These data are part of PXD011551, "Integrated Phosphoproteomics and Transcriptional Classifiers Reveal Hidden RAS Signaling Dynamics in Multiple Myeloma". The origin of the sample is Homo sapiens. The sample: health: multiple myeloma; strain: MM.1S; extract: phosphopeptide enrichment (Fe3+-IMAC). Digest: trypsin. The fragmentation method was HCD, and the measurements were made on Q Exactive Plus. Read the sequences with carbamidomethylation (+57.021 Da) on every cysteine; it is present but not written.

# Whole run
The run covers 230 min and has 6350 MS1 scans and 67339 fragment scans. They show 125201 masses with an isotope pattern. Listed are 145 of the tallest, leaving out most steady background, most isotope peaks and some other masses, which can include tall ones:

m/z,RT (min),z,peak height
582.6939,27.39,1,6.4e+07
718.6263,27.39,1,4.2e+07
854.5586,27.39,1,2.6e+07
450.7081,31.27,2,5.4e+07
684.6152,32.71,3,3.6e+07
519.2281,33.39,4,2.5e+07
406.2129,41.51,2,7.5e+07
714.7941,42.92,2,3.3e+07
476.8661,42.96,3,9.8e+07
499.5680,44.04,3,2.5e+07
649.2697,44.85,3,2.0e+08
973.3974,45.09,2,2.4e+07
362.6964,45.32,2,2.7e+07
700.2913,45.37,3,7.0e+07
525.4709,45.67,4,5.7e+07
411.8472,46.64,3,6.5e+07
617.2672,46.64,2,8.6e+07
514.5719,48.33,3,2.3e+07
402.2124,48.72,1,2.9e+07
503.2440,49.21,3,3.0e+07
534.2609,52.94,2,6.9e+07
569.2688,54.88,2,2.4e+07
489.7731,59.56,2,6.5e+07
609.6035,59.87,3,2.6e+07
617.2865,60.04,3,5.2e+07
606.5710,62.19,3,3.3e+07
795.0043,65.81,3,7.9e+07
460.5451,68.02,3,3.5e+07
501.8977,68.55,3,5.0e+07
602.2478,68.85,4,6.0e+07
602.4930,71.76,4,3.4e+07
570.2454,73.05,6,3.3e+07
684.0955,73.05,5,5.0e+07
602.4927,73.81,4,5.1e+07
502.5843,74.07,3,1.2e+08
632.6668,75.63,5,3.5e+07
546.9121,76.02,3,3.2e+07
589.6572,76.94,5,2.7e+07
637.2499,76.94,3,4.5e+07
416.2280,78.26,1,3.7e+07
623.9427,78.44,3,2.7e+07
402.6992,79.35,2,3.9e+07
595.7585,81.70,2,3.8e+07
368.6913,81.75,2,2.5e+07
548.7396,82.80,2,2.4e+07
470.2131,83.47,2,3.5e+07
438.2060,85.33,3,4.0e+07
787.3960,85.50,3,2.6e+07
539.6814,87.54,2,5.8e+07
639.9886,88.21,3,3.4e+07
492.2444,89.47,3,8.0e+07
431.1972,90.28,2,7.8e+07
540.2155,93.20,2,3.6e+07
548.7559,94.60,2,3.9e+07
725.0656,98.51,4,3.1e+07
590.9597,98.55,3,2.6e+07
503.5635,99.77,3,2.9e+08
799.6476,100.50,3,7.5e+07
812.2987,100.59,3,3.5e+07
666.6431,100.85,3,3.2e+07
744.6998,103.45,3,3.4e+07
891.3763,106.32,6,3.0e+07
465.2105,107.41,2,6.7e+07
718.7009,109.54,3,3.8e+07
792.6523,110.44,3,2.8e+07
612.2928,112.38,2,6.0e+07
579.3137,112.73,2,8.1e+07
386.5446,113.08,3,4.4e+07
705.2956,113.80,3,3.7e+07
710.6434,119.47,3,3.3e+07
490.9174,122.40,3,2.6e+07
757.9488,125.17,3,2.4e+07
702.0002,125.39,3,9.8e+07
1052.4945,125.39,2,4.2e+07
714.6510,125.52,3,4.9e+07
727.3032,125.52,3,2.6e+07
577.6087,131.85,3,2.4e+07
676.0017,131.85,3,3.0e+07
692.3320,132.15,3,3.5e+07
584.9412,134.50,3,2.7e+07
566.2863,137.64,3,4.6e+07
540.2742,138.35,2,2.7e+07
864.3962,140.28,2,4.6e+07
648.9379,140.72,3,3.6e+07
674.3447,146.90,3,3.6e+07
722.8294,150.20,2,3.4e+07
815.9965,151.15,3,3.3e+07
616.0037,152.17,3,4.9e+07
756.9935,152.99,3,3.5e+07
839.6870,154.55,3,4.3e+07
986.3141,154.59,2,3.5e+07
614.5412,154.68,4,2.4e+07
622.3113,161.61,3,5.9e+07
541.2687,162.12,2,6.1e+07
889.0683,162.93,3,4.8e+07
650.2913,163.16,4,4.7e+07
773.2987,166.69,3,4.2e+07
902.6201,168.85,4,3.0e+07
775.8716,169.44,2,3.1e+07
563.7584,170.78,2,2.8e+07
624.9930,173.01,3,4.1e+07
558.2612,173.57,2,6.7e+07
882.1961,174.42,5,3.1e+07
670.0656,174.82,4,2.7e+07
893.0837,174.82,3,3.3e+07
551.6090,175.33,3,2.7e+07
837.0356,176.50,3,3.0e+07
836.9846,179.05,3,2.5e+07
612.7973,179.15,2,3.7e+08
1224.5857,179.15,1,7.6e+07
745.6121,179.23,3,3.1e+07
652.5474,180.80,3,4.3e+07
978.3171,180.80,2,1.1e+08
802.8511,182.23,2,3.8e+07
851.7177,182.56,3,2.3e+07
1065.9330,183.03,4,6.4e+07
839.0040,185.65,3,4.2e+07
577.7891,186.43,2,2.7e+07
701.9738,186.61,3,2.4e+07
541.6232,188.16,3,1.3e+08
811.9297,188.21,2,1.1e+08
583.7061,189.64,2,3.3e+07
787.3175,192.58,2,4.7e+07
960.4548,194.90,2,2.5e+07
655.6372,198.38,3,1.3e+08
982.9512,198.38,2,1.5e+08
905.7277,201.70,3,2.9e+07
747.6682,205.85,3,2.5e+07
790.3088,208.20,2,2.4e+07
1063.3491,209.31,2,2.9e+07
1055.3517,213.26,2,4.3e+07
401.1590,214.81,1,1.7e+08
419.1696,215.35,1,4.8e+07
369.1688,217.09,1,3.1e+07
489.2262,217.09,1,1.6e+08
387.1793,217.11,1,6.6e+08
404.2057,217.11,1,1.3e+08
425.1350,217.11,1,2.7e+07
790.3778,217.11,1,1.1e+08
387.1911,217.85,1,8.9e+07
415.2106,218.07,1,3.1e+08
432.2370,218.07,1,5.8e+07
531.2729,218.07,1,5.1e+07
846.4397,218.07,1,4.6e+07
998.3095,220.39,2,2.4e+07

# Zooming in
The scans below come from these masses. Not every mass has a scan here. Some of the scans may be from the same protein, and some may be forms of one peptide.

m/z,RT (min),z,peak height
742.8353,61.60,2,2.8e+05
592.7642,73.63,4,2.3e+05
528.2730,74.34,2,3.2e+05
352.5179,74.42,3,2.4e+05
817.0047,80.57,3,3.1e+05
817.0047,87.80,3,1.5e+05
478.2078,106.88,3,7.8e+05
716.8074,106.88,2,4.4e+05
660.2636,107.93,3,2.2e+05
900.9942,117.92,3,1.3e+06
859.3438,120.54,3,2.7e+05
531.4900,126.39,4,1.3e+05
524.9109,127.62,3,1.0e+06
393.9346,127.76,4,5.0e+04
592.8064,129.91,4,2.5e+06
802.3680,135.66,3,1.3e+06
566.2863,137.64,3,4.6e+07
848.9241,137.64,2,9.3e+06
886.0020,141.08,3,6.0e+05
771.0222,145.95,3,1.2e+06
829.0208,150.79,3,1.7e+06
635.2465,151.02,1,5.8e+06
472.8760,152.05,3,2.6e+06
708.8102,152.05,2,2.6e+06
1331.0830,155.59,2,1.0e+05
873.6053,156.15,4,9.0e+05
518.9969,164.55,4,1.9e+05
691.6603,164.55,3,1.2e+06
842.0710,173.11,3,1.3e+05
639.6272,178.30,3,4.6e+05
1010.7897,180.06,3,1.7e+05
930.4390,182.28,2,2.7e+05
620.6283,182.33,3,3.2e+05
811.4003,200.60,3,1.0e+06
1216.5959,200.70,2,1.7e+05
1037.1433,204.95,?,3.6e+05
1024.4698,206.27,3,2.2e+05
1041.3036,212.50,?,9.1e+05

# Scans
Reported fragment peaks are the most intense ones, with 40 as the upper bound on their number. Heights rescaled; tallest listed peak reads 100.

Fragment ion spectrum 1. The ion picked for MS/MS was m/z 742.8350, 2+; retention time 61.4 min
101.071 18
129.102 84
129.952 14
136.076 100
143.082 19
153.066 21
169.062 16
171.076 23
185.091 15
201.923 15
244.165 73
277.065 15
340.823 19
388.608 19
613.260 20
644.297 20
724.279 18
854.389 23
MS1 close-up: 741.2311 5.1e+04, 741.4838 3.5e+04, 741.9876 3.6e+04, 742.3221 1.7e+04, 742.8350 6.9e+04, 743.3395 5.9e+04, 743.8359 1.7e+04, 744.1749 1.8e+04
Marked peaks:
y2 244.17
y5 613.26
y7 854.39
y1-18 129.10
y6-17 724.28
b2-18 169.06
imm Q 101.07
Candidate: EGSTQQLQTTS[+79.9663]PK 75%; else EGSTQQLQT[+79.9663]TSPK 5%; else EGSTQQLQTT[+79.9663]SPK 5%

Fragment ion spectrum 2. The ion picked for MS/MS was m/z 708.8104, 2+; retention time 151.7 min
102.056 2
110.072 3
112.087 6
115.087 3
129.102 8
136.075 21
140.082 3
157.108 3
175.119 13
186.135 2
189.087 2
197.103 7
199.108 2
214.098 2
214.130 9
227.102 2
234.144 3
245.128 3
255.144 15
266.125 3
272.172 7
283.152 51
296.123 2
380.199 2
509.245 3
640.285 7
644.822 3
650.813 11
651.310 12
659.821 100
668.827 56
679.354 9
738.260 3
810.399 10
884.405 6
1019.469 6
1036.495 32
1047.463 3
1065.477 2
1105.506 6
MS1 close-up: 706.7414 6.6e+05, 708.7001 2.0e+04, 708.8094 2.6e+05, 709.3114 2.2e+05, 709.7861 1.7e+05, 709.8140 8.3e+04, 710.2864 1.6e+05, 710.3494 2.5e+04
Marked peaks:
y1 175.12
y2 272.17
y5 679.35
y6 810.40
y8 1036.50
b2 214.13
b6 738.26
y1-18 157.11
y2-17 255.14
y8-17 1019.47
y9-98 1105.51
b2-17 197.10
b3-98 283.15
b5-98 509.25
b6-98 640.29
b8-98 884.41
a2 186.14
p-98(2+) 659.82
int(PE-28) 199.11
int(PE) 227.10
int(PF) 245.13
imm E 102.06
imm R-17 112.09
imm Y 136.08
Candidate: RGS[+79.9663]PEMPFYPR 99%

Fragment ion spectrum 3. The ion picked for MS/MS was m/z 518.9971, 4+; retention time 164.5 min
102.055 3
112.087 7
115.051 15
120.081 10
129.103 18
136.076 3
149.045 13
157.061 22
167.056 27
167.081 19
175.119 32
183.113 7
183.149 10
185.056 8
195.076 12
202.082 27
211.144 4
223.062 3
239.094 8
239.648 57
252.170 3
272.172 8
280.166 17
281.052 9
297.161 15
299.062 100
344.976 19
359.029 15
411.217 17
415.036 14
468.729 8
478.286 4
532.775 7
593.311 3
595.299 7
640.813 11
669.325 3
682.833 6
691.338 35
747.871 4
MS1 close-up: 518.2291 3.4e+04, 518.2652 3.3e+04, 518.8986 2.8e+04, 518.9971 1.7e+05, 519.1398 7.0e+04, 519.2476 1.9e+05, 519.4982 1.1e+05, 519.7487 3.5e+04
Marked peaks:
y1 175.12
y3 478.29
y3(2+) 239.65
y4 593.31
y4(2+) 297.16
y6(2+) 411.22
y7(2+) 468.73
y8(2+) 532.78
y10(2+) 640.81
y11(2+) 691.34
y12(2+) 747.87
b2 202.08
y11-17(2+) 682.83
b2-17 185.06
imm E 102.06
imm R-17 112.09
imm F 120.08
Candidate: SNIS[+79.9663]PLTSEKDLDDFRR 99%

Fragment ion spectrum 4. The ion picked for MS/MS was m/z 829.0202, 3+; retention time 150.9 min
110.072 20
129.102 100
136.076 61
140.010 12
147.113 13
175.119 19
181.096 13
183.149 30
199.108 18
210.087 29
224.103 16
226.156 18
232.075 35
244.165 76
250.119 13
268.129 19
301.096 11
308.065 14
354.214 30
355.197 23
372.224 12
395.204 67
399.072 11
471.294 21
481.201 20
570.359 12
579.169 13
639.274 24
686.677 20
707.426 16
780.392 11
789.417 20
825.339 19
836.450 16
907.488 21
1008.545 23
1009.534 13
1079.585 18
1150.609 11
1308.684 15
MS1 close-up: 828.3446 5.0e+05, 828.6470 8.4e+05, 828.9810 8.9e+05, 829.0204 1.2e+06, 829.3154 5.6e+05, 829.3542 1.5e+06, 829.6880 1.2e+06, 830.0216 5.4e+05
Marked peaks:
y1 147.11
y2 244.17
y3 372.22
y4 471.29
y5 570.36
y6 707.43
y6(2+) 354.21
y7 836.45
y8 907.49
y9 1008.55
y10 1079.59
y11 1150.61
y13 1308.68
y16(2+) 789.42
b2 232.08
b3 399.07
y1-18 129.10
y2-18 226.16
y3-17 355.20
b3-98 301.10
b5-18 579.17
int(PT-18) 181.10
int(PT) 199.11
imm H 110.07
Candidate: ACS[+79.9663]PTSGS[+79.9663]PTAGTAATAEHVVQPK 55%; else ACS[+79.9663]PTS[+79.9663]GSPTAGTAATAEHVVQPK 20%; else ACS[+79.9663]PT[+79.9663]SGSPTAGTAATAEHVVQPK 15%

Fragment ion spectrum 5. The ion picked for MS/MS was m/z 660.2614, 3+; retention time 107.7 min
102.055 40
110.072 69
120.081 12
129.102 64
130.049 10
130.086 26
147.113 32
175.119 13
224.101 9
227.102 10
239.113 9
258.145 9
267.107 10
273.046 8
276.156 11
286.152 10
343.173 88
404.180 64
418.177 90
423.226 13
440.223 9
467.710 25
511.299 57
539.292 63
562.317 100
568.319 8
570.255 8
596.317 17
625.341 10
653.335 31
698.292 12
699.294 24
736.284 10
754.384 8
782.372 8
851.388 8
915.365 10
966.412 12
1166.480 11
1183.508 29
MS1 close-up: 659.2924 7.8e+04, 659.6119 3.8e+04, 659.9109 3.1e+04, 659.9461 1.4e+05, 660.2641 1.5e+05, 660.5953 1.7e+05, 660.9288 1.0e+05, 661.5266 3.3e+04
Marked peaks:
y1 147.11
y2 276.16
y3 423.23
y4 570.26
y5 699.29
y7 915.37
b2 286.15
b3 343.17
b4 440.22
b5 539.29
b6 596.32
b7 653.34
b8 782.37
y1-18 129.10
y1-17 130.09
y2-18 258.15
b9-98 851.39
b10-98 966.41
a5 511.30
a6 568.32
a7 625.34
a8 754.38
imm E 102.06
imm F 120.08
Candidate: REGPVGGES[+79.9663]DSEEM[+15.9949]FEK 85%; else REGPVGGESDS[+79.9663]EEM[+15.9949]FEK 15%

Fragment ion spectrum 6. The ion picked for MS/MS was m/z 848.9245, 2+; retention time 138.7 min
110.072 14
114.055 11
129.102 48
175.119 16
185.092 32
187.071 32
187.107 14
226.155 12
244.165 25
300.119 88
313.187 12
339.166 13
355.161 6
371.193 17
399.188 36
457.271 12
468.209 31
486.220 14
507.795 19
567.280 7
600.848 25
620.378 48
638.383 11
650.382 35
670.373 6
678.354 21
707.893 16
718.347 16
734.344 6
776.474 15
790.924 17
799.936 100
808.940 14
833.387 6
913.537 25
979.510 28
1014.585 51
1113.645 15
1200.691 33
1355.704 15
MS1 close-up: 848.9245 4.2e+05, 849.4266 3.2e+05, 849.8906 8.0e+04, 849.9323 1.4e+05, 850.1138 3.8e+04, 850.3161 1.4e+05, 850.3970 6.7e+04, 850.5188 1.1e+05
Marked peaks:
y2 244.17
y6 718.35
b1 114.06
b2 185.09
b3 300.12
b4 399.19
b5 486.22
y1-18 129.10
y2-18 226.16
y3-98 313.19
y6-98 620.38
y7-98 776.47
y8-98 913.54
y8-98(2+) 457.27
y9-98 1014.59
y9-98(2+) 507.80
y10-98 1113.65
y11-98 1200.69
y11-98(2+) 600.85
y12-98(2+) 650.38
y13-98(2+) 707.89
b5-18 468.21
b6-18 567.28
b13-98 1355.70
b13-98(2+) 678.35
a4 371.19
p-98(2+) 799.94
int(AD) 187.07
int(VS) 187.11
imm H 110.07
Candidate: [+42.0106]-AADVSVTHRPPLS[+79.9663]PK 99%

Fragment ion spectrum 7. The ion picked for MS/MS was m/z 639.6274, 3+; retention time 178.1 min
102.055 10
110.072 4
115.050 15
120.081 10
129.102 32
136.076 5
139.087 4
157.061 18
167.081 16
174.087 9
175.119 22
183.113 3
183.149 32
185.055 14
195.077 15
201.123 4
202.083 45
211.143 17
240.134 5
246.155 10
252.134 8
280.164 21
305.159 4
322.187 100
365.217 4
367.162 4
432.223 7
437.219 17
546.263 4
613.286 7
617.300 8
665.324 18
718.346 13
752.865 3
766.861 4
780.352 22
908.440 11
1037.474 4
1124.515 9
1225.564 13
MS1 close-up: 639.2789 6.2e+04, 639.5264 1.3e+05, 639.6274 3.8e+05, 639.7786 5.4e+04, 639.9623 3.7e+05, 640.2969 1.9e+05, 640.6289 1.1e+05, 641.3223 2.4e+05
Against scan 3, the neutral mass is about 156.10 Da lighter. The peaks in common include that scan's b2 and y1. Moved by the same mass, divided by the ion's charge: scan 3's y3 to 322.19 (y2 here), y4 to 437.22 (y3 here), y11(2+) to 613.29 (y10(2+) here).
Marked peaks:
y1 175.12
y2 322.19
y3 437.22
y5 665.32
y6 780.35
y7 908.44
y8 1037.47
y9 1124.52
y10 1225.56
y10(2+) 613.29
y12(2+) 718.35
b2 202.08
y2-17 305.16
y13-98(2+) 752.87
b2-17 185.06
a2 174.09
int(PL-28) 183.15
int(PL) 211.14
imm E 102.06
imm F 120.08
Candidate: SNIS[+79.9663]PLTSEKDLDDFR 99%

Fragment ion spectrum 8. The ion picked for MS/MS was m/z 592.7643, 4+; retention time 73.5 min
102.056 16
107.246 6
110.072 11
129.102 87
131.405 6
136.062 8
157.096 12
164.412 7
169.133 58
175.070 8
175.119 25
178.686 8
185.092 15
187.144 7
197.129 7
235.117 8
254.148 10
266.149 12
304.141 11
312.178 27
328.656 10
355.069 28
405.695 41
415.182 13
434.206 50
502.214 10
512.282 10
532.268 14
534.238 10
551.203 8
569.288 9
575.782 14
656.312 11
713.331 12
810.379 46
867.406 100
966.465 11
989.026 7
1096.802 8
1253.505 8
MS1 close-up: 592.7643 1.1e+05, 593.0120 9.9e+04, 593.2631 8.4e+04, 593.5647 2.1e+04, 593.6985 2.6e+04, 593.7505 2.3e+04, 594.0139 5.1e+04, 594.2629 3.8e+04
Marked peaks:
y1 175.12
y2 312.18
y4 569.29
y5 656.31
y5(2+) 328.66
y6 713.33
y7 810.38
y7(2+) 405.70
y8 867.41
y8(2+) 434.21
y9 966.47
y10(2+) 532.27
y11(2+) 575.78
b2 175.07
b11-18(2+) 551.20
int(VG-28) 129.10
int(VG) 157.10
int(PV-28) 169.13
int(SP) 185.09
int(PV) 197.13
int(PH) 235.12
int(PVG) 254.15
imm E 102.06
imm H 110.07
Candidate: SSSPHSS[+79.9663]PGNTVSPVGPGSQEHR 45%; else SSS[+79.9663]PHSSPGNTVSPVGPGSQEHR 35%; else SSSPHS[+79.9663]SPGNTVSPVGPGSQEHR 10%; else SSSPHSSPGNT[+79.9663]VSPVGPGSQEHR 5%

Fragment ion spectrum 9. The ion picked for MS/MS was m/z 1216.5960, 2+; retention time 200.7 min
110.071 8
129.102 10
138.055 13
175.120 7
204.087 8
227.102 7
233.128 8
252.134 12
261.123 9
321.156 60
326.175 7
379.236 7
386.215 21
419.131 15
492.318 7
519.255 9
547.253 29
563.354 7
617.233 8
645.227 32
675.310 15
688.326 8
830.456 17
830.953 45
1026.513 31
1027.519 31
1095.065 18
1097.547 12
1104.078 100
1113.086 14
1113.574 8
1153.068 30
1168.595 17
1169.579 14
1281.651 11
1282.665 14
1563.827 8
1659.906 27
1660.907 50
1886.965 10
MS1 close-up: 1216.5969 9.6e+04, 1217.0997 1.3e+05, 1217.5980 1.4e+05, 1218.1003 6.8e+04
Marked peaks:
y1 175.12
y4 386.22
y11 1026.51
y12 1097.55
y13 1168.60
y18 1659.91
y18(2+) 830.46
b21 1886.97
b8-98 675.31
b19-98 1660.91
int(PPG) 252.13
int(PPAL) 379.24
int(PPGS[+79.9663]) 419.13
int(PPALL) 492.32
int(PPALLA) 563.35
int(PPGS[+79.9663]PE) 645.23
y11 iso1 1027.52
Candidate: GAPPGS[+79.9663]PEPPALLAAPLAAGACPGGR 90%

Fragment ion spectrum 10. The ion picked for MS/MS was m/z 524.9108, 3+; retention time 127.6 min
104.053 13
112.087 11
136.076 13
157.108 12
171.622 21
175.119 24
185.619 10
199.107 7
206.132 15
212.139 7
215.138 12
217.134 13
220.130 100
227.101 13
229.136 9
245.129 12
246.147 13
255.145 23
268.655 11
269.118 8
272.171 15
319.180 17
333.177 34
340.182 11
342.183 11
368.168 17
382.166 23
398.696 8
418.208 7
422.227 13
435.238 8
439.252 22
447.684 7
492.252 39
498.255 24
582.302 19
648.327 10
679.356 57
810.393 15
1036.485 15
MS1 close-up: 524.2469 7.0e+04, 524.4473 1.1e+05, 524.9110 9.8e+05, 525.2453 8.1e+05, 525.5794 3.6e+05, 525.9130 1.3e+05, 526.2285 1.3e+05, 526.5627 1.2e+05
Compared with scan 2, this peptide measures about 156.10 Da heavier. The peaks in common include that scan's y1, y2, y5, y6 and y8.
Marked peaks:
y1 175.12
y2 272.17
y3 435.24
y4 582.30
y5 679.36
y5(2+) 340.18
y6 810.39
y8 1036.49
b2(2+) 157.11
b3(2+) 185.62
b4(2+) 269.12
b6(2+) 382.17
b7(2+) 447.68
y2-17 255.15
y3-17 418.21
b4-98 439.25
b4-98(2+) 220.13
b5-98(2+) 268.66
b6-98(2+) 333.18
b7-98(2+) 398.70
p-98(3+) 492.25
int(PE-28) 199.11
int(PF-28) 217.13
int(PE) 227.10
int(PF) 245.13
imm M 104.05
imm R-17 112.09
imm Y 136.08
Candidate: RRGS[+79.9663]PEMPFYPR 99%

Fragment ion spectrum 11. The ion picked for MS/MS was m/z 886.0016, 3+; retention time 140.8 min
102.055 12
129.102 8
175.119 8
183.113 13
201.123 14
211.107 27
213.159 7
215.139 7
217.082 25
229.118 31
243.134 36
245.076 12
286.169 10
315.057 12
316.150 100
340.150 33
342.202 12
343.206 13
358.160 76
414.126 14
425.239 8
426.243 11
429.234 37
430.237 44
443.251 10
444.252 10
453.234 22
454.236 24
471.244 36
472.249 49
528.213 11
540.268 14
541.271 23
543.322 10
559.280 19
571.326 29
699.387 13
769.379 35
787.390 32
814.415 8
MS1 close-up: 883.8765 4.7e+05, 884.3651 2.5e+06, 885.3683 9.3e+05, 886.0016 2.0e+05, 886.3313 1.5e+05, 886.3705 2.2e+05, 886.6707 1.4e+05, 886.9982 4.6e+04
Marked peaks: nothing assigned
Candidate: no reliable match

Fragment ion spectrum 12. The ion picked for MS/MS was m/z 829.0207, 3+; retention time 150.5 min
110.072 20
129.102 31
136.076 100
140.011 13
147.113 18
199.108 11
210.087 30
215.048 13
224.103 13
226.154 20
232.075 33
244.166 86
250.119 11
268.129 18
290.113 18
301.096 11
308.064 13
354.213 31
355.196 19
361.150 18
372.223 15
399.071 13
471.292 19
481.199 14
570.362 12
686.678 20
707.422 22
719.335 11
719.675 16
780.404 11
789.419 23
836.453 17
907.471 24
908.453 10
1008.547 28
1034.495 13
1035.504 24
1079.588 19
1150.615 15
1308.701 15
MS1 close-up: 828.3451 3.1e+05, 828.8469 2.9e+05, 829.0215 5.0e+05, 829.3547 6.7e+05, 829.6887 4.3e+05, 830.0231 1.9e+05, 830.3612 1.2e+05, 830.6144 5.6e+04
Marked peaks:
y1 147.11
y2 244.17
y3 372.22
y4 471.29
y5 570.36
y6 707.42
y6(2+) 354.21
y7 836.45
y9 1008.55
y10 1079.59
y11 1150.62
y13 1308.70
y16(2+) 789.42
b2 232.08
b3 399.07
y1-18 129.10
y2-18 226.15
y3-17 355.20
y16-18(2+) 780.40
b3-98 301.10
int(PT) 199.11
imm H 110.07
Candidate: ACS[+79.9663]PTSGS[+79.9663]PTAGTAATAEHVVQPK 50%; else ACS[+79.9663]PTS[+79.9663]GSPTAGTAATAEHVVQPK 20%; else ACS[+79.9663]PT[+79.9663]SGSPTAGTAATAEHVVQPK 10%; else something else 20%

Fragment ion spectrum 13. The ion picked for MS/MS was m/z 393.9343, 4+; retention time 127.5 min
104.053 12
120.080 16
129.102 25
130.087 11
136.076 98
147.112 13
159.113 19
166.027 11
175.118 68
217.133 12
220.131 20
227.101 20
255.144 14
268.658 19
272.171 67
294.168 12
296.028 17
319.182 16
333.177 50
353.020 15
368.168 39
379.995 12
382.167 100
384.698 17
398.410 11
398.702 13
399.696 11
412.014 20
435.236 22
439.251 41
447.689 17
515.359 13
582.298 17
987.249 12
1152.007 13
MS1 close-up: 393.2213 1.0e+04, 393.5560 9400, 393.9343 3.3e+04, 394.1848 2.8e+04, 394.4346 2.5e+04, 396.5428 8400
The same neutral mass as scan 10, in a different charge state and at about the same time. The peaks in common include that scan's b6(2+), b7(2+), y1, y2, y3 and y4.
Marked peaks:
y1 175.12
y2 272.17
y3 435.24
y4 582.30
b6(2+) 382.17
b7(2+) 447.69
y2-17 255.14
b4-98 439.25
b4-98(2+) 220.13
b5-98(2+) 268.66
b6-98(2+) 333.18
b7-98(2+) 398.70
int(PE) 227.10
imm M 104.05
imm F 120.08
imm Y 136.08
Candidate: RRGS[+79.9663]PEMPFYPR 99%

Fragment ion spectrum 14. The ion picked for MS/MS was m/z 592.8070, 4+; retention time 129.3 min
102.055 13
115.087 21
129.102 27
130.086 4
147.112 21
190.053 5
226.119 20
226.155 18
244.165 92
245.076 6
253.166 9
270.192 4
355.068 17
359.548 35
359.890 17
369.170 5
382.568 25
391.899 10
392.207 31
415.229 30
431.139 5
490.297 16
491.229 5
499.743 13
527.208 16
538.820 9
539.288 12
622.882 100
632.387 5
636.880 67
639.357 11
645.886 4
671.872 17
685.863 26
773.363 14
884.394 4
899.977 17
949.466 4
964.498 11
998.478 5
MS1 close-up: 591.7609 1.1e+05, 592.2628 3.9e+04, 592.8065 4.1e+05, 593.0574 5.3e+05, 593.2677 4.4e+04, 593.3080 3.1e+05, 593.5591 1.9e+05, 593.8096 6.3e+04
Marked peaks:
y1 147.11
y2 244.17
y7 773.36
y9 998.48
y9(2+) 499.74
b2 270.19
b6(2+) 369.17
b10(3+) 392.21
b12(2+) 685.86
y1-18 129.10
y1-17 130.09
y2-18 226.16
y8-17 884.39
y9-17(2+) 491.23
b2-17 253.17
b6-98 639.36
b9-98(2+) 490.30
b10-98(2+) 538.82
b12-98(2+) 636.88
b17-98(2+) 899.98
b18-98(2+) 964.50
int(PQ) 226.12
int(ED) 245.08
int(GEDE) 431.14
int(PQGED) 527.21
imm E 102.06
Candidate: LRKGS[+79.9663]DALRPPVPQGEDEVPK 99%

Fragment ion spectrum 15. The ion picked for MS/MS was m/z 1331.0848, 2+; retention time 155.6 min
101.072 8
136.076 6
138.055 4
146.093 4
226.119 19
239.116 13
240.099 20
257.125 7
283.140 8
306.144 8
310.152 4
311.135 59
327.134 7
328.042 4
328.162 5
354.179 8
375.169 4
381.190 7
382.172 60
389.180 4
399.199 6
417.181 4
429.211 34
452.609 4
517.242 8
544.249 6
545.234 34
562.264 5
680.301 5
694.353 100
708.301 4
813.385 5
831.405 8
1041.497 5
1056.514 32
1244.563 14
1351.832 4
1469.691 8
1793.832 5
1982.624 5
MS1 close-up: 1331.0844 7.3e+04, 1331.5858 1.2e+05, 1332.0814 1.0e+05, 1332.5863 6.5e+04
Marked peaks:
y4 429.21
y7 694.35
y8 831.41
y10 1056.51
y12 1244.56
y14 1469.69
b2 257.13
b3 328.16
b4 399.20
b5 562.26
b2-18 239.12
b2-17 240.10
b3-18 310.15
b3-17 311.14
b4-18 381.19
b4-17 382.17
b5-18 544.25
b5-17 545.23
b6-17 708.30
a1 101.07
int(PQ) 226.12
int(PQG) 283.14
int(AAY) 306.14
int(YY) 327.13
int(APQG) 354.18
imm Y 136.08
Candidate: QQAAYYAQTS[+79.9663]PQGMPQHPPAPQGQ 75%; else QQAAYYAQT[+79.9663]SPQGMPQHPPAPQGQ 10%

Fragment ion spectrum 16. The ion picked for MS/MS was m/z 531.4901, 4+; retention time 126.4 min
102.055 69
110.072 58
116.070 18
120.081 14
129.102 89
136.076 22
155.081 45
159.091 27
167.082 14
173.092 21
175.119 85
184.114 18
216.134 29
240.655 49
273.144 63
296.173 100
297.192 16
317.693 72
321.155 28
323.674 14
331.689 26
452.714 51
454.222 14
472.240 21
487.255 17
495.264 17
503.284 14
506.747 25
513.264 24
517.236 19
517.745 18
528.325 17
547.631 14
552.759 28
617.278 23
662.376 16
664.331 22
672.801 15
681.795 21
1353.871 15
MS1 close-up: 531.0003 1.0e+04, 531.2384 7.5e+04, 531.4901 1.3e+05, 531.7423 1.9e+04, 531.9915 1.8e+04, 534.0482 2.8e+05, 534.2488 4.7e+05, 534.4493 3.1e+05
Marked peaks:
y1 175.12
y4(2+) 323.67
y6(2+) 452.71
y7(2+) 517.24
y8(2+) 552.76
y9(2+) 617.28
y10(2+) 681.80
y10-18(2+) 672.80
b5-98(2+) 296.17
b6-98 662.38
b6-98(2+) 331.69
p-98(4+) 506.75
imm E 102.06
imm H 110.07
imm W 159.09
Candidate: HRTLT[+79.9663]AEEAEEEWERR via the M+1 peak 55%; else HRT[+79.9663]LTAEEAEEEWERR via the M+1 peak 40%

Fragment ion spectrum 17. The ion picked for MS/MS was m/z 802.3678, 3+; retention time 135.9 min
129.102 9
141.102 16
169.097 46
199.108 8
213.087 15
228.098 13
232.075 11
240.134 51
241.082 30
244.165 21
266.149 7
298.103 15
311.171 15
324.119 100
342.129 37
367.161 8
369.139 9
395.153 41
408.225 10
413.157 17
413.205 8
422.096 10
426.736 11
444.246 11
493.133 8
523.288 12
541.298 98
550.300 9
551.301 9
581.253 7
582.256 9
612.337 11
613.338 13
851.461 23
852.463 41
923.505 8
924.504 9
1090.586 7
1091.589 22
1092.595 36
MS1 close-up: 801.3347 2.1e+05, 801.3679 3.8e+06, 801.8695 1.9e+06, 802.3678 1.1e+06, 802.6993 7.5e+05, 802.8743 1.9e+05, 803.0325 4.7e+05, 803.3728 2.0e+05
Marked peaks:
y2 244.17
b2 232.08
y1-18 129.10
Candidate: ACSPTSGSPTAGTAAT[+79.9663]AEHVVQPK 20%; else ACS[+79.9663]PTSGSPTAGTAATAEHVVQPK 20%; else ACSPTSGS[+79.9663]PTAGTAATAEHVVQPK 10%; else something else 50%

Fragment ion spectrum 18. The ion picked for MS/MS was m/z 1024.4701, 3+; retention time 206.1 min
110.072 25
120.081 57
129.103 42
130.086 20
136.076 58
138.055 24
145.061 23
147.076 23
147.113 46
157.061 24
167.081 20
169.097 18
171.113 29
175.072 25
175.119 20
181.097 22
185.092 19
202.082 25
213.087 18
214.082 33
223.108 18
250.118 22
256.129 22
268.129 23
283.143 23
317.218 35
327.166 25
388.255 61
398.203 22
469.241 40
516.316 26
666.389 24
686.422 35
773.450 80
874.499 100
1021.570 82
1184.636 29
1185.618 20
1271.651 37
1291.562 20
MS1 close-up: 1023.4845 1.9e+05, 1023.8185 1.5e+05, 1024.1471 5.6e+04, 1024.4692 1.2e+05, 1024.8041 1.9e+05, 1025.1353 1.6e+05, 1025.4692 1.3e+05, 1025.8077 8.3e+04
Marked peaks:
y1 147.11
y3 317.22
y4 388.26
y5 516.32
y7 686.42
y8 773.45
y9 874.50
y10 1021.57
y11 1184.64
y12 1271.65
b2 175.07
b14 1291.56
y1-18 129.10
y1-17 130.09
b2-18 157.06
b3-18 214.08
a2 147.08
int(SG) 145.06
int(GL) 171.11
int(SGG) 202.08
imm H 110.07
imm F 120.08
imm Y 136.08
Candidate: SSGGSGGGPLSHFYSGS[+79.9663]PTSYFTSGLQAGLK 70%; else SSGGSGGGPLSHFYS[+79.9663]GSPTSYFTSGLQAGLK 10%; else something else 20%

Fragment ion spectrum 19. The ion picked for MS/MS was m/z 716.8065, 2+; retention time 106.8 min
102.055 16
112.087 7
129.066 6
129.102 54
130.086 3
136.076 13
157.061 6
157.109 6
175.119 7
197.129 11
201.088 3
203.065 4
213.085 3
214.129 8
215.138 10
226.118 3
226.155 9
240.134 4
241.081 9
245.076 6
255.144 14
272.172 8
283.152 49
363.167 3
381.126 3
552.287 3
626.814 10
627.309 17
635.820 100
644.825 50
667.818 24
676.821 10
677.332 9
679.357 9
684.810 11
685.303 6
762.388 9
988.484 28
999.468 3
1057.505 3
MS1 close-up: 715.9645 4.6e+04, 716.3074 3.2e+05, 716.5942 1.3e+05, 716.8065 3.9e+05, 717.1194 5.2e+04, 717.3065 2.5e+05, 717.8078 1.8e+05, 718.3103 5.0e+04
Against scan 2, the neutral mass is about 15.99 Da heavier. Recurring here: scan 2's b2, y1, y2 and y5.
Marked peaks:
y1 175.12
y2 272.17
y5 679.36
b2 214.13
b3 381.13
y1-18 157.11
y2-17 255.14
y6-64 762.39
y8-64 988.48
b3-98 283.15
p-98(2+) 667.82
p-64(2+) 684.81
imm E 102.06
imm R-17 112.09
imm Y 136.08
Candidate: RGS[+79.9663]PEM[+15.9949]PFYPR 99%

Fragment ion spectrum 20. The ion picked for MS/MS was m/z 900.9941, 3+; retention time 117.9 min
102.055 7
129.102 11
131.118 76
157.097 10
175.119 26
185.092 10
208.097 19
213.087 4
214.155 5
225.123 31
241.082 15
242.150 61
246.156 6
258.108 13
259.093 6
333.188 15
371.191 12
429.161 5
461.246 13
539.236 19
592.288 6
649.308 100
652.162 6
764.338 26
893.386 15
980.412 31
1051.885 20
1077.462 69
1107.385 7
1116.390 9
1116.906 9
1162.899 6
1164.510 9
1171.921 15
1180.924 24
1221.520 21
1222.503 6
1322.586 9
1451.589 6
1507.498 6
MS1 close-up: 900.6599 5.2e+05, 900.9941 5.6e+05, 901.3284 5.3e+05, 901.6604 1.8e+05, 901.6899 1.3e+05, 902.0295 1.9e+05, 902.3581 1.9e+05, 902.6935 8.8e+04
Marked peaks: nothing assigned
Candidate: unknown

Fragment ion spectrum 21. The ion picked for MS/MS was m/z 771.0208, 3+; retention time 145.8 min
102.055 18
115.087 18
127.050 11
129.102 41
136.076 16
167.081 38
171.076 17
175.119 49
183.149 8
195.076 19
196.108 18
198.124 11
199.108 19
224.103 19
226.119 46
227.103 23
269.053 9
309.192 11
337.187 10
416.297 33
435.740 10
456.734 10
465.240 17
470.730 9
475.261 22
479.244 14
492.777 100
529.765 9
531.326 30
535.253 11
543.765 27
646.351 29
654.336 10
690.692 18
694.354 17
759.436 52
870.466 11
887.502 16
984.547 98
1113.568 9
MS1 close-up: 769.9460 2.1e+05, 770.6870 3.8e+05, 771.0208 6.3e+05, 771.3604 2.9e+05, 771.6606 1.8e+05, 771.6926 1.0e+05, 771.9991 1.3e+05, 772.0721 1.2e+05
Marked peaks:
y1 175.12
y3 416.30
y4 531.33
y5 646.35
y6 759.44
y7 887.50
y8 984.55
y8(2+) 492.78
b2 269.05
y7-17 870.47
y7-17(2+) 435.74
b2-98 171.08
int(PQ-28) 198.12
int(PE-28) 199.11
int(PQ) 226.12
int(PE) 227.10
imm E 102.06
Candidate: TS[+79.9663]PLKDNPS[+79.9663]PEPQLDDIKR via the M+1 peak 95%

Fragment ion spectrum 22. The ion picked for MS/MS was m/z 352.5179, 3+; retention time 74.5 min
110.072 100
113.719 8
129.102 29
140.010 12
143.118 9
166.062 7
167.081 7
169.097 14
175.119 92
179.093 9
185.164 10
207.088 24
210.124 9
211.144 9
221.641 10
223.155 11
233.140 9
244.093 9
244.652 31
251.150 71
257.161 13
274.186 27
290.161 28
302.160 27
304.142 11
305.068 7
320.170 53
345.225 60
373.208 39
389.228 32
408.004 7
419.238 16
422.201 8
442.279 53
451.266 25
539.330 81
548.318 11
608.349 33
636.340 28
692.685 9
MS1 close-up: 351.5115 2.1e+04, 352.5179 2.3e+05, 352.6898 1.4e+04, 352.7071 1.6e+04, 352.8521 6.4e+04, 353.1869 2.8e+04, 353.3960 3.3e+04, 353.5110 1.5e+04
Marked peaks:
y1 175.12
y2 274.19
y3 345.23
y4 442.28
y4(2+) 221.64
y5 539.33
y7(2+) 422.20
y2-17 257.16
y6-98 608.35
y7-98(2+) 373.21
b4-98 419.24
b4-98(2+) 210.12
a2 185.16
int(PA) 169.10
int(LH-28) 223.16
int(LH) 251.15
imm H 110.07
Candidate: VLHS[+79.9663]PPAVR 99%

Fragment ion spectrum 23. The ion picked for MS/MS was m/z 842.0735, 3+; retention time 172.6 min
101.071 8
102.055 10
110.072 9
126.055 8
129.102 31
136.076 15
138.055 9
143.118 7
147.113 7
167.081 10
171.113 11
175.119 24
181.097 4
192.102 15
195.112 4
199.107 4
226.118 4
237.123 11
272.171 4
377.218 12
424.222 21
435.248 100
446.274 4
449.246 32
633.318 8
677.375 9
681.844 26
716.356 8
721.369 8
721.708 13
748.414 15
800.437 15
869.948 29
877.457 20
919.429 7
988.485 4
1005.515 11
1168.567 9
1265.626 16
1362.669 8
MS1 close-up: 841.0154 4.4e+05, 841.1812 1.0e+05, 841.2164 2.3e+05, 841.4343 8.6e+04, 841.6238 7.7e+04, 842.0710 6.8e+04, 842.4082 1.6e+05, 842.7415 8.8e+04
Marked peaks:
y1 175.12
y5 677.38
y6 748.41
y7 877.46
y8 1005.52
y9 1168.57
y10 1265.63
y10(2+) 633.32
y11 1362.67
y11(2+) 681.84
y8-17 988.49
y12-98(2+) 716.36
y15-98(2+) 869.95
a2 237.12
int(PPTQ) 424.22
imm Q 101.07
imm E 102.06
imm Y 136.08
Candidate: YTPPTQPPIS[+79.9663]PPYQEACTLKR 99%

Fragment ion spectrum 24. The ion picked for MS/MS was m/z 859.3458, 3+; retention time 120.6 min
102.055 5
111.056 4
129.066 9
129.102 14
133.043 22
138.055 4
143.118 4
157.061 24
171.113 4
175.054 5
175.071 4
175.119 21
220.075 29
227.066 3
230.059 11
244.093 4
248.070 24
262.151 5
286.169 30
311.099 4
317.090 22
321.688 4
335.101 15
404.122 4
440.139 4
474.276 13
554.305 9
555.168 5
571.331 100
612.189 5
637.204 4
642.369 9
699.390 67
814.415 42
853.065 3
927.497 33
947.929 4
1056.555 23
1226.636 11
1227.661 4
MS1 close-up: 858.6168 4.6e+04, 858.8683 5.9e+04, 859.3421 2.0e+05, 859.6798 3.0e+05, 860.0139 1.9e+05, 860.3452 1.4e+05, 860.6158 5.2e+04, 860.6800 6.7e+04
Marked peaks:
y1 175.12
y5 474.28
y6 571.33
y6(2+) 286.17
y7 642.37
y7(2+) 321.69
y8 699.39
y9 814.42
y10 927.50
y11 1056.56
y13 1226.64
b2 248.07
b3 335.10
y6-17 554.31
b2-18 230.06
b3-18 317.09
b4-18 404.12
a1 133.04
a2 220.08
int(GA) 129.07
int(GL-28) 143.12
int(SS-18) 157.06
int(GL) 171.11
int(SS) 175.07
int(DGA) 244.09
imm E 102.06
Candidate: CSSSSGGGS[+79.9663]SGDEDGLELDGAPGGGKR 30%; else CSSSSGGGSS[+79.9663]GDEDGLELDGAPGGGKR 30%; else CSSSS[+79.9663]GGGSSGDEDGLELDGAPGGGKR 15%; else CSSS[+79.9663]SGGGSSGDEDGLELDGAPGGGKR 5%; else something else 20%

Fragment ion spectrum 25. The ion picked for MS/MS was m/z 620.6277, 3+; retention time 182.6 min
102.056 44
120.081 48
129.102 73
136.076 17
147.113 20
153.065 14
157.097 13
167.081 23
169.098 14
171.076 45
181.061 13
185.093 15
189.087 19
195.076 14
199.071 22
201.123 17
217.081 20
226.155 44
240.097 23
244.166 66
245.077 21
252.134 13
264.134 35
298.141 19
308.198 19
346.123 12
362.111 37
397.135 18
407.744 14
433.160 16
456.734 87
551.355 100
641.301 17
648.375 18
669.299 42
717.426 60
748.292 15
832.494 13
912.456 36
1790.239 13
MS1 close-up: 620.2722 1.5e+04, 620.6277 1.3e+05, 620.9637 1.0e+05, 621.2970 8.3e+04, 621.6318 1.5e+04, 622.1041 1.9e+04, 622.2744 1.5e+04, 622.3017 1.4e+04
Marked peaks:
y1 147.11
y2 244.17
y5 551.36
y8 912.46
y8(2+) 456.73
b2 217.08
b7 748.29
y1-18 129.10
y2-18 226.16
y7-98 717.43
y8-98(2+) 407.74
b2-18 199.07
b3-18 298.14
a1 102.06
a2 189.09
int(SP-28) 157.10
int(SP-18) 167.08
int(SP) 185.09
int(LS) 201.12
int(ED) 245.08
int(PPL) 308.20
int(TED) 346.12
int(PPS[+79.9663]) 362.11
int(STED) 433.16
int(PPS[+79.9663]PPL) 669.30
Candidate: ESVSTEDLSPPS[+79.9663]PPLPK 90%

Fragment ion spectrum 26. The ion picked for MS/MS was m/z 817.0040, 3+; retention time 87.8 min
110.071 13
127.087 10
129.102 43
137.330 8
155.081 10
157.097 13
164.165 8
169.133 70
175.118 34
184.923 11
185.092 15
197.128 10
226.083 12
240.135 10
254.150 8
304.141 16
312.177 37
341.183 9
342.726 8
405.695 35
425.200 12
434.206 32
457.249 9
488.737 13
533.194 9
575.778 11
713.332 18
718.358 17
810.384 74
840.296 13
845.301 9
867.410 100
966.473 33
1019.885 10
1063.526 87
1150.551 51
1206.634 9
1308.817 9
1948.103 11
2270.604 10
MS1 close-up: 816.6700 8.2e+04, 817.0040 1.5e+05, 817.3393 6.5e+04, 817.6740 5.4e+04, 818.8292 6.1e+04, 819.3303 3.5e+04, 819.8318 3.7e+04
Marked peaks:
y1 175.12
y2 312.18
y6 713.33
y7 810.38
y7(2+) 405.70
y8 867.41
y8(2+) 434.21
y9 966.47
y10 1063.53
y11 1150.55
y11(2+) 575.78
y8-18(2+) 425.20
int(PG-28) 127.09
int(VG-28) 129.10
int(PG) 155.08
int(VG) 157.10
int(PV-28) 169.13
int(SP) 185.09
int(PV) 197.13
int(PVG) 254.15
int(SPVG) 341.18
imm H 110.07
Candidate: SSS[+79.9663]PHSS[+79.9663]PGNTVSPVGPGSQEHR via the M+1 peak 25%; else SSSPHS[+79.9663]S[+79.9663]PGNTVSPVGPGSQEHR via the M+1 peak 20%; else SSS[+79.9663]PHS[+79.9663]SPGNTVSPVGPGSQEHR via the M+1 peak 10%; else SS[+79.9663]SPHSS[+79.9663]PGNTVSPVGPGSQEHR via the M+1 peak 5%; else something else 40%

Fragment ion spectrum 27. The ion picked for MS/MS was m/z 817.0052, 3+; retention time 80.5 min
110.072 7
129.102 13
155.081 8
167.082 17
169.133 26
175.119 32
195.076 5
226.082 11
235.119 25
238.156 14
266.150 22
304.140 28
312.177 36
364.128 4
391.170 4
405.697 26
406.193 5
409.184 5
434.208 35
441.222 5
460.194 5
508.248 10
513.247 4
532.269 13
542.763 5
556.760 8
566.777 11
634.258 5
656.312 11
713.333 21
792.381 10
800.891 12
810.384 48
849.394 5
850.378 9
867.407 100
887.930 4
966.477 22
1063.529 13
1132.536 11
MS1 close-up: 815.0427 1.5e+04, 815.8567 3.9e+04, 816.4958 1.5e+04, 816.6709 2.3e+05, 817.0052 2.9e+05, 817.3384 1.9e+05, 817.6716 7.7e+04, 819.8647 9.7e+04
Marked peaks:
y1 175.12
y2 312.18
y3 441.22
y5 656.31
y6 713.33
y7 810.38
y7(2+) 405.70
y8 867.41
y8(2+) 434.21
y9 966.48
y10 1063.53
y10(2+) 532.27
y7-18 792.38
y8-18 849.39
y8-17 850.38
y11-98(2+) 566.78
y16-98(2+) 800.89
y18-98(2+) 887.93
int(PG) 155.08
int(PH) 235.12
int(VS[+79.9663]P) 364.13
int(PHSS) 409.18
imm H 110.07
Candidate: SSS[+79.9663]PHSSPGNTVS[+79.9663]PVGPGSQEHR via the M+1 peak 65%; else SS[+79.9663]SPHSSPGNTVS[+79.9663]PVGPGSQEHR via the M+1 peak 20%; else S[+79.9663]SSPHSSPGNTVS[+79.9663]PVGPGSQEHR via the M+1 peak 5%

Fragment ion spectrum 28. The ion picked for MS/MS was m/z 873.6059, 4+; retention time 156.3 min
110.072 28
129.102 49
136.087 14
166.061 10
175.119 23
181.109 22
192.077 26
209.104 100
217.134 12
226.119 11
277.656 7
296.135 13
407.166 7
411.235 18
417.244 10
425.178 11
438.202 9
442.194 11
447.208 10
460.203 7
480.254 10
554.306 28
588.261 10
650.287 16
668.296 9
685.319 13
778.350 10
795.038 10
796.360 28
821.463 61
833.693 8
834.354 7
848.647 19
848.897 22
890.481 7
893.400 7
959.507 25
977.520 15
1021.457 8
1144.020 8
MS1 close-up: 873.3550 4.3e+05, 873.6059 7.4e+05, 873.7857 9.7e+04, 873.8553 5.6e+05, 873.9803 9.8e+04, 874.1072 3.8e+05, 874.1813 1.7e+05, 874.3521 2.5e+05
Marked peaks: nothing assigned
Candidate: no reliable match

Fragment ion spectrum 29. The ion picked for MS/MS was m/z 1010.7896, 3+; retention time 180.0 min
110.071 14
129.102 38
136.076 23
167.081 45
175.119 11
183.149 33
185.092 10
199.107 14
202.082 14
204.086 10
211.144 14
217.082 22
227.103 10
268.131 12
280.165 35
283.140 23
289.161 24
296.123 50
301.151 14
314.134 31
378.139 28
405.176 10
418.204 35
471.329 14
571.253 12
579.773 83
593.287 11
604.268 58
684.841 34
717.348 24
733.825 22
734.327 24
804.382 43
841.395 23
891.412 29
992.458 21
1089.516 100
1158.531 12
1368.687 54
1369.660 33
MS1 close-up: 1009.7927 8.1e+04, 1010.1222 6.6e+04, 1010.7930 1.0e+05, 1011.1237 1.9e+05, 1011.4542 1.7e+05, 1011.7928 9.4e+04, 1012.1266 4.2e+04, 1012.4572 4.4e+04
Marked peaks:
y2 289.16
y3 418.20
y5 604.27
y6 717.35
y7 804.38
y8 891.41
y9 992.46
y10 1089.52
y13(2+) 733.83
b2 202.08
b3 301.15
y11-98 1158.53
y11-98(2+) 579.77
y13-98 1368.69
y13-98(2+) 684.84
y16-98(2+) 841.40
b3-18 283.14
int(PS-18) 167.08
int(PL-28) 183.15
int(PS) 185.09
int(TP) 199.11
int(PL) 211.14
int(DT) 217.08
int(EP) 227.10
int(PSE-18) 296.12
int(PSE) 314.13
int(PLS[+79.9663]) 378.14
y13(2+) iso1 734.33
Candidate: NSVDTATSSSLSTPSEPLS[+79.9663]PTSSLGEERN 90%

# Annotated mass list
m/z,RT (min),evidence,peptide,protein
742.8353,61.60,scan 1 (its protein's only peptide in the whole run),EGSTQQLQTTS[+79.9663]PK (site uncertain),RBM26 (rests on one peptide)
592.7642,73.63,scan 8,SSSPHSS[+79.9663]PGNTVSPVGPGSQEHR (site uncertain),PRDM1
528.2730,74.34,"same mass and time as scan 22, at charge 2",VLHS[+79.9663]PPAVR,MTCL1
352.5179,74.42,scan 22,VLHS[+79.9663]PPAVR,MTCL1
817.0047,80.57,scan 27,SSS[+79.9663]PHSSPGNTVS[+79.9663]PVGPGSQEHR via the M+1 peak (site uncertain),PRDM1
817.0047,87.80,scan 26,SSS[+79.9663]PHSS[+79.9663]PGNTVSPVGPGSQEHR via the M+1 peak (only a guess),"PRDM1, if the peptide is right"
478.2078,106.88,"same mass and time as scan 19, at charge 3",RGS[+79.9663]PEM[+15.9949]PFYPR,PRDM1
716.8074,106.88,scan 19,RGS[+79.9663]PEM[+15.9949]PFYPR,PRDM1
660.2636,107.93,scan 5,REGPVGGES[+79.9663]DSEEM[+15.9949]FEK (site uncertain),MTCL1
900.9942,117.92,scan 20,not assigned,-
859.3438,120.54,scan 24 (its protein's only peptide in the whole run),CSSSSGGGS[+79.9663]SGDEDGLELDGAPGGGKR (site uncertain),RCC2 (rests on one peptide)
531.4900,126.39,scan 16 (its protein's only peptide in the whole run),HRTLT[+79.9663]AEEAEEEWERR via the M+1 peak (site uncertain),GTF2F1 (rests on one peptide)
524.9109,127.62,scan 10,RRGS[+79.9663]PEMPFYPR,PRDM1
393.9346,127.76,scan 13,RRGS[+79.9663]PEMPFYPR,PRDM1
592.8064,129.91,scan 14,LRKGS[+79.9663]DALRPPVPQGEDEVPK,EHBP1L1
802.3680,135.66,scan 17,ACSPTSGSPTAGTAAT[+79.9663]AEHVVQPK (only a guess),"PRDM1, if the peptide is right"
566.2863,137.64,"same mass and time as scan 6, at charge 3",[+42.0106]-AADVSVTHRPPLS[+79.9663]PK,RAVER1 (or a close relative)
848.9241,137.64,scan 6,[+42.0106]-AADVSVTHRPPLS[+79.9663]PK,RAVER1 (or a close relative)
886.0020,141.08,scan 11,not assigned,-
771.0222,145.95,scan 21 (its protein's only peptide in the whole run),TS[+79.9663]PLKDNPS[+79.9663]PEPQLDDIKR via the M+1 peak,EAF1 (rests on one peptide)
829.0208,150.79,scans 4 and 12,ACS[+79.9663]PTSGS[+79.9663]PTAGTAATAEHVVQPK (site uncertain),PRDM1
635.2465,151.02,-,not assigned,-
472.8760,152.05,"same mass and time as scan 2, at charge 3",RGS[+79.9663]PEMPFYPR,PRDM1
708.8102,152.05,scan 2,RGS[+79.9663]PEMPFYPR,PRDM1
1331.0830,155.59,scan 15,QQAAYYAQTS[+79.9663]PQGMPQHPPAPQGQ (site uncertain),FUBP1
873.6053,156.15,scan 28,not assigned,-
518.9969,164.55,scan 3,SNIS[+79.9663]PLTSEKDLDDFRR,PRDM1
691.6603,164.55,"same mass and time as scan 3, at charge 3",SNIS[+79.9663]PLTSEKDLDDFRR,PRDM1
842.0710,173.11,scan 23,YTPPTQPPIS[+79.9663]PPYQEACTLKR,FTSJ1
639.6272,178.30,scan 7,SNIS[+79.9663]PLTSEKDLDDFR,PRDM1
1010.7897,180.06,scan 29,NSVDTATSSSLSTPSEPLS[+79.9663]PTSSLGEERN,GYS1
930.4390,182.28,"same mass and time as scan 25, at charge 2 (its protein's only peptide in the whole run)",ESVSTEDLSPPS[+79.9663]PPLPK,REST (rests on one peptide)
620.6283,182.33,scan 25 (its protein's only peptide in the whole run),ESVSTEDLSPPS[+79.9663]PPLPK,REST (rests on one peptide)
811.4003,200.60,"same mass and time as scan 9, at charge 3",GAPPGS[+79.9663]PEPPALLAAPLAAGACPGGR,MTCL1
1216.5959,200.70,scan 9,GAPPGS[+79.9663]PEPPALLAAPLAAGACPGGR,MTCL1
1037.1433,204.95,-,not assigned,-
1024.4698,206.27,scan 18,SSGGSGGGPLSHFYSGS[+79.9663]PTSYFTSGLQAGLK (uncertain),"RAVER1, if the peptide is right"
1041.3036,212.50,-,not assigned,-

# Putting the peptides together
- Scans 2, 3, 4, 7, 8, 10, 12, 13, 19 and 27: 6 peptides of PR domain zinc finger protein 1 (PRDM1, O75626). These scans cover residues 269-296, 349-371 and 509-532 of its 825 residues. Scans 17 and 26 may belong here too.
- Scans 5, 9 and 22: 3 peptides of Microtubule cross-linking factor 1 (MTCL1, Q9Y4B5). These scans cover residues 258-283, 768-784 and 1511-1519 of its 1905 residues.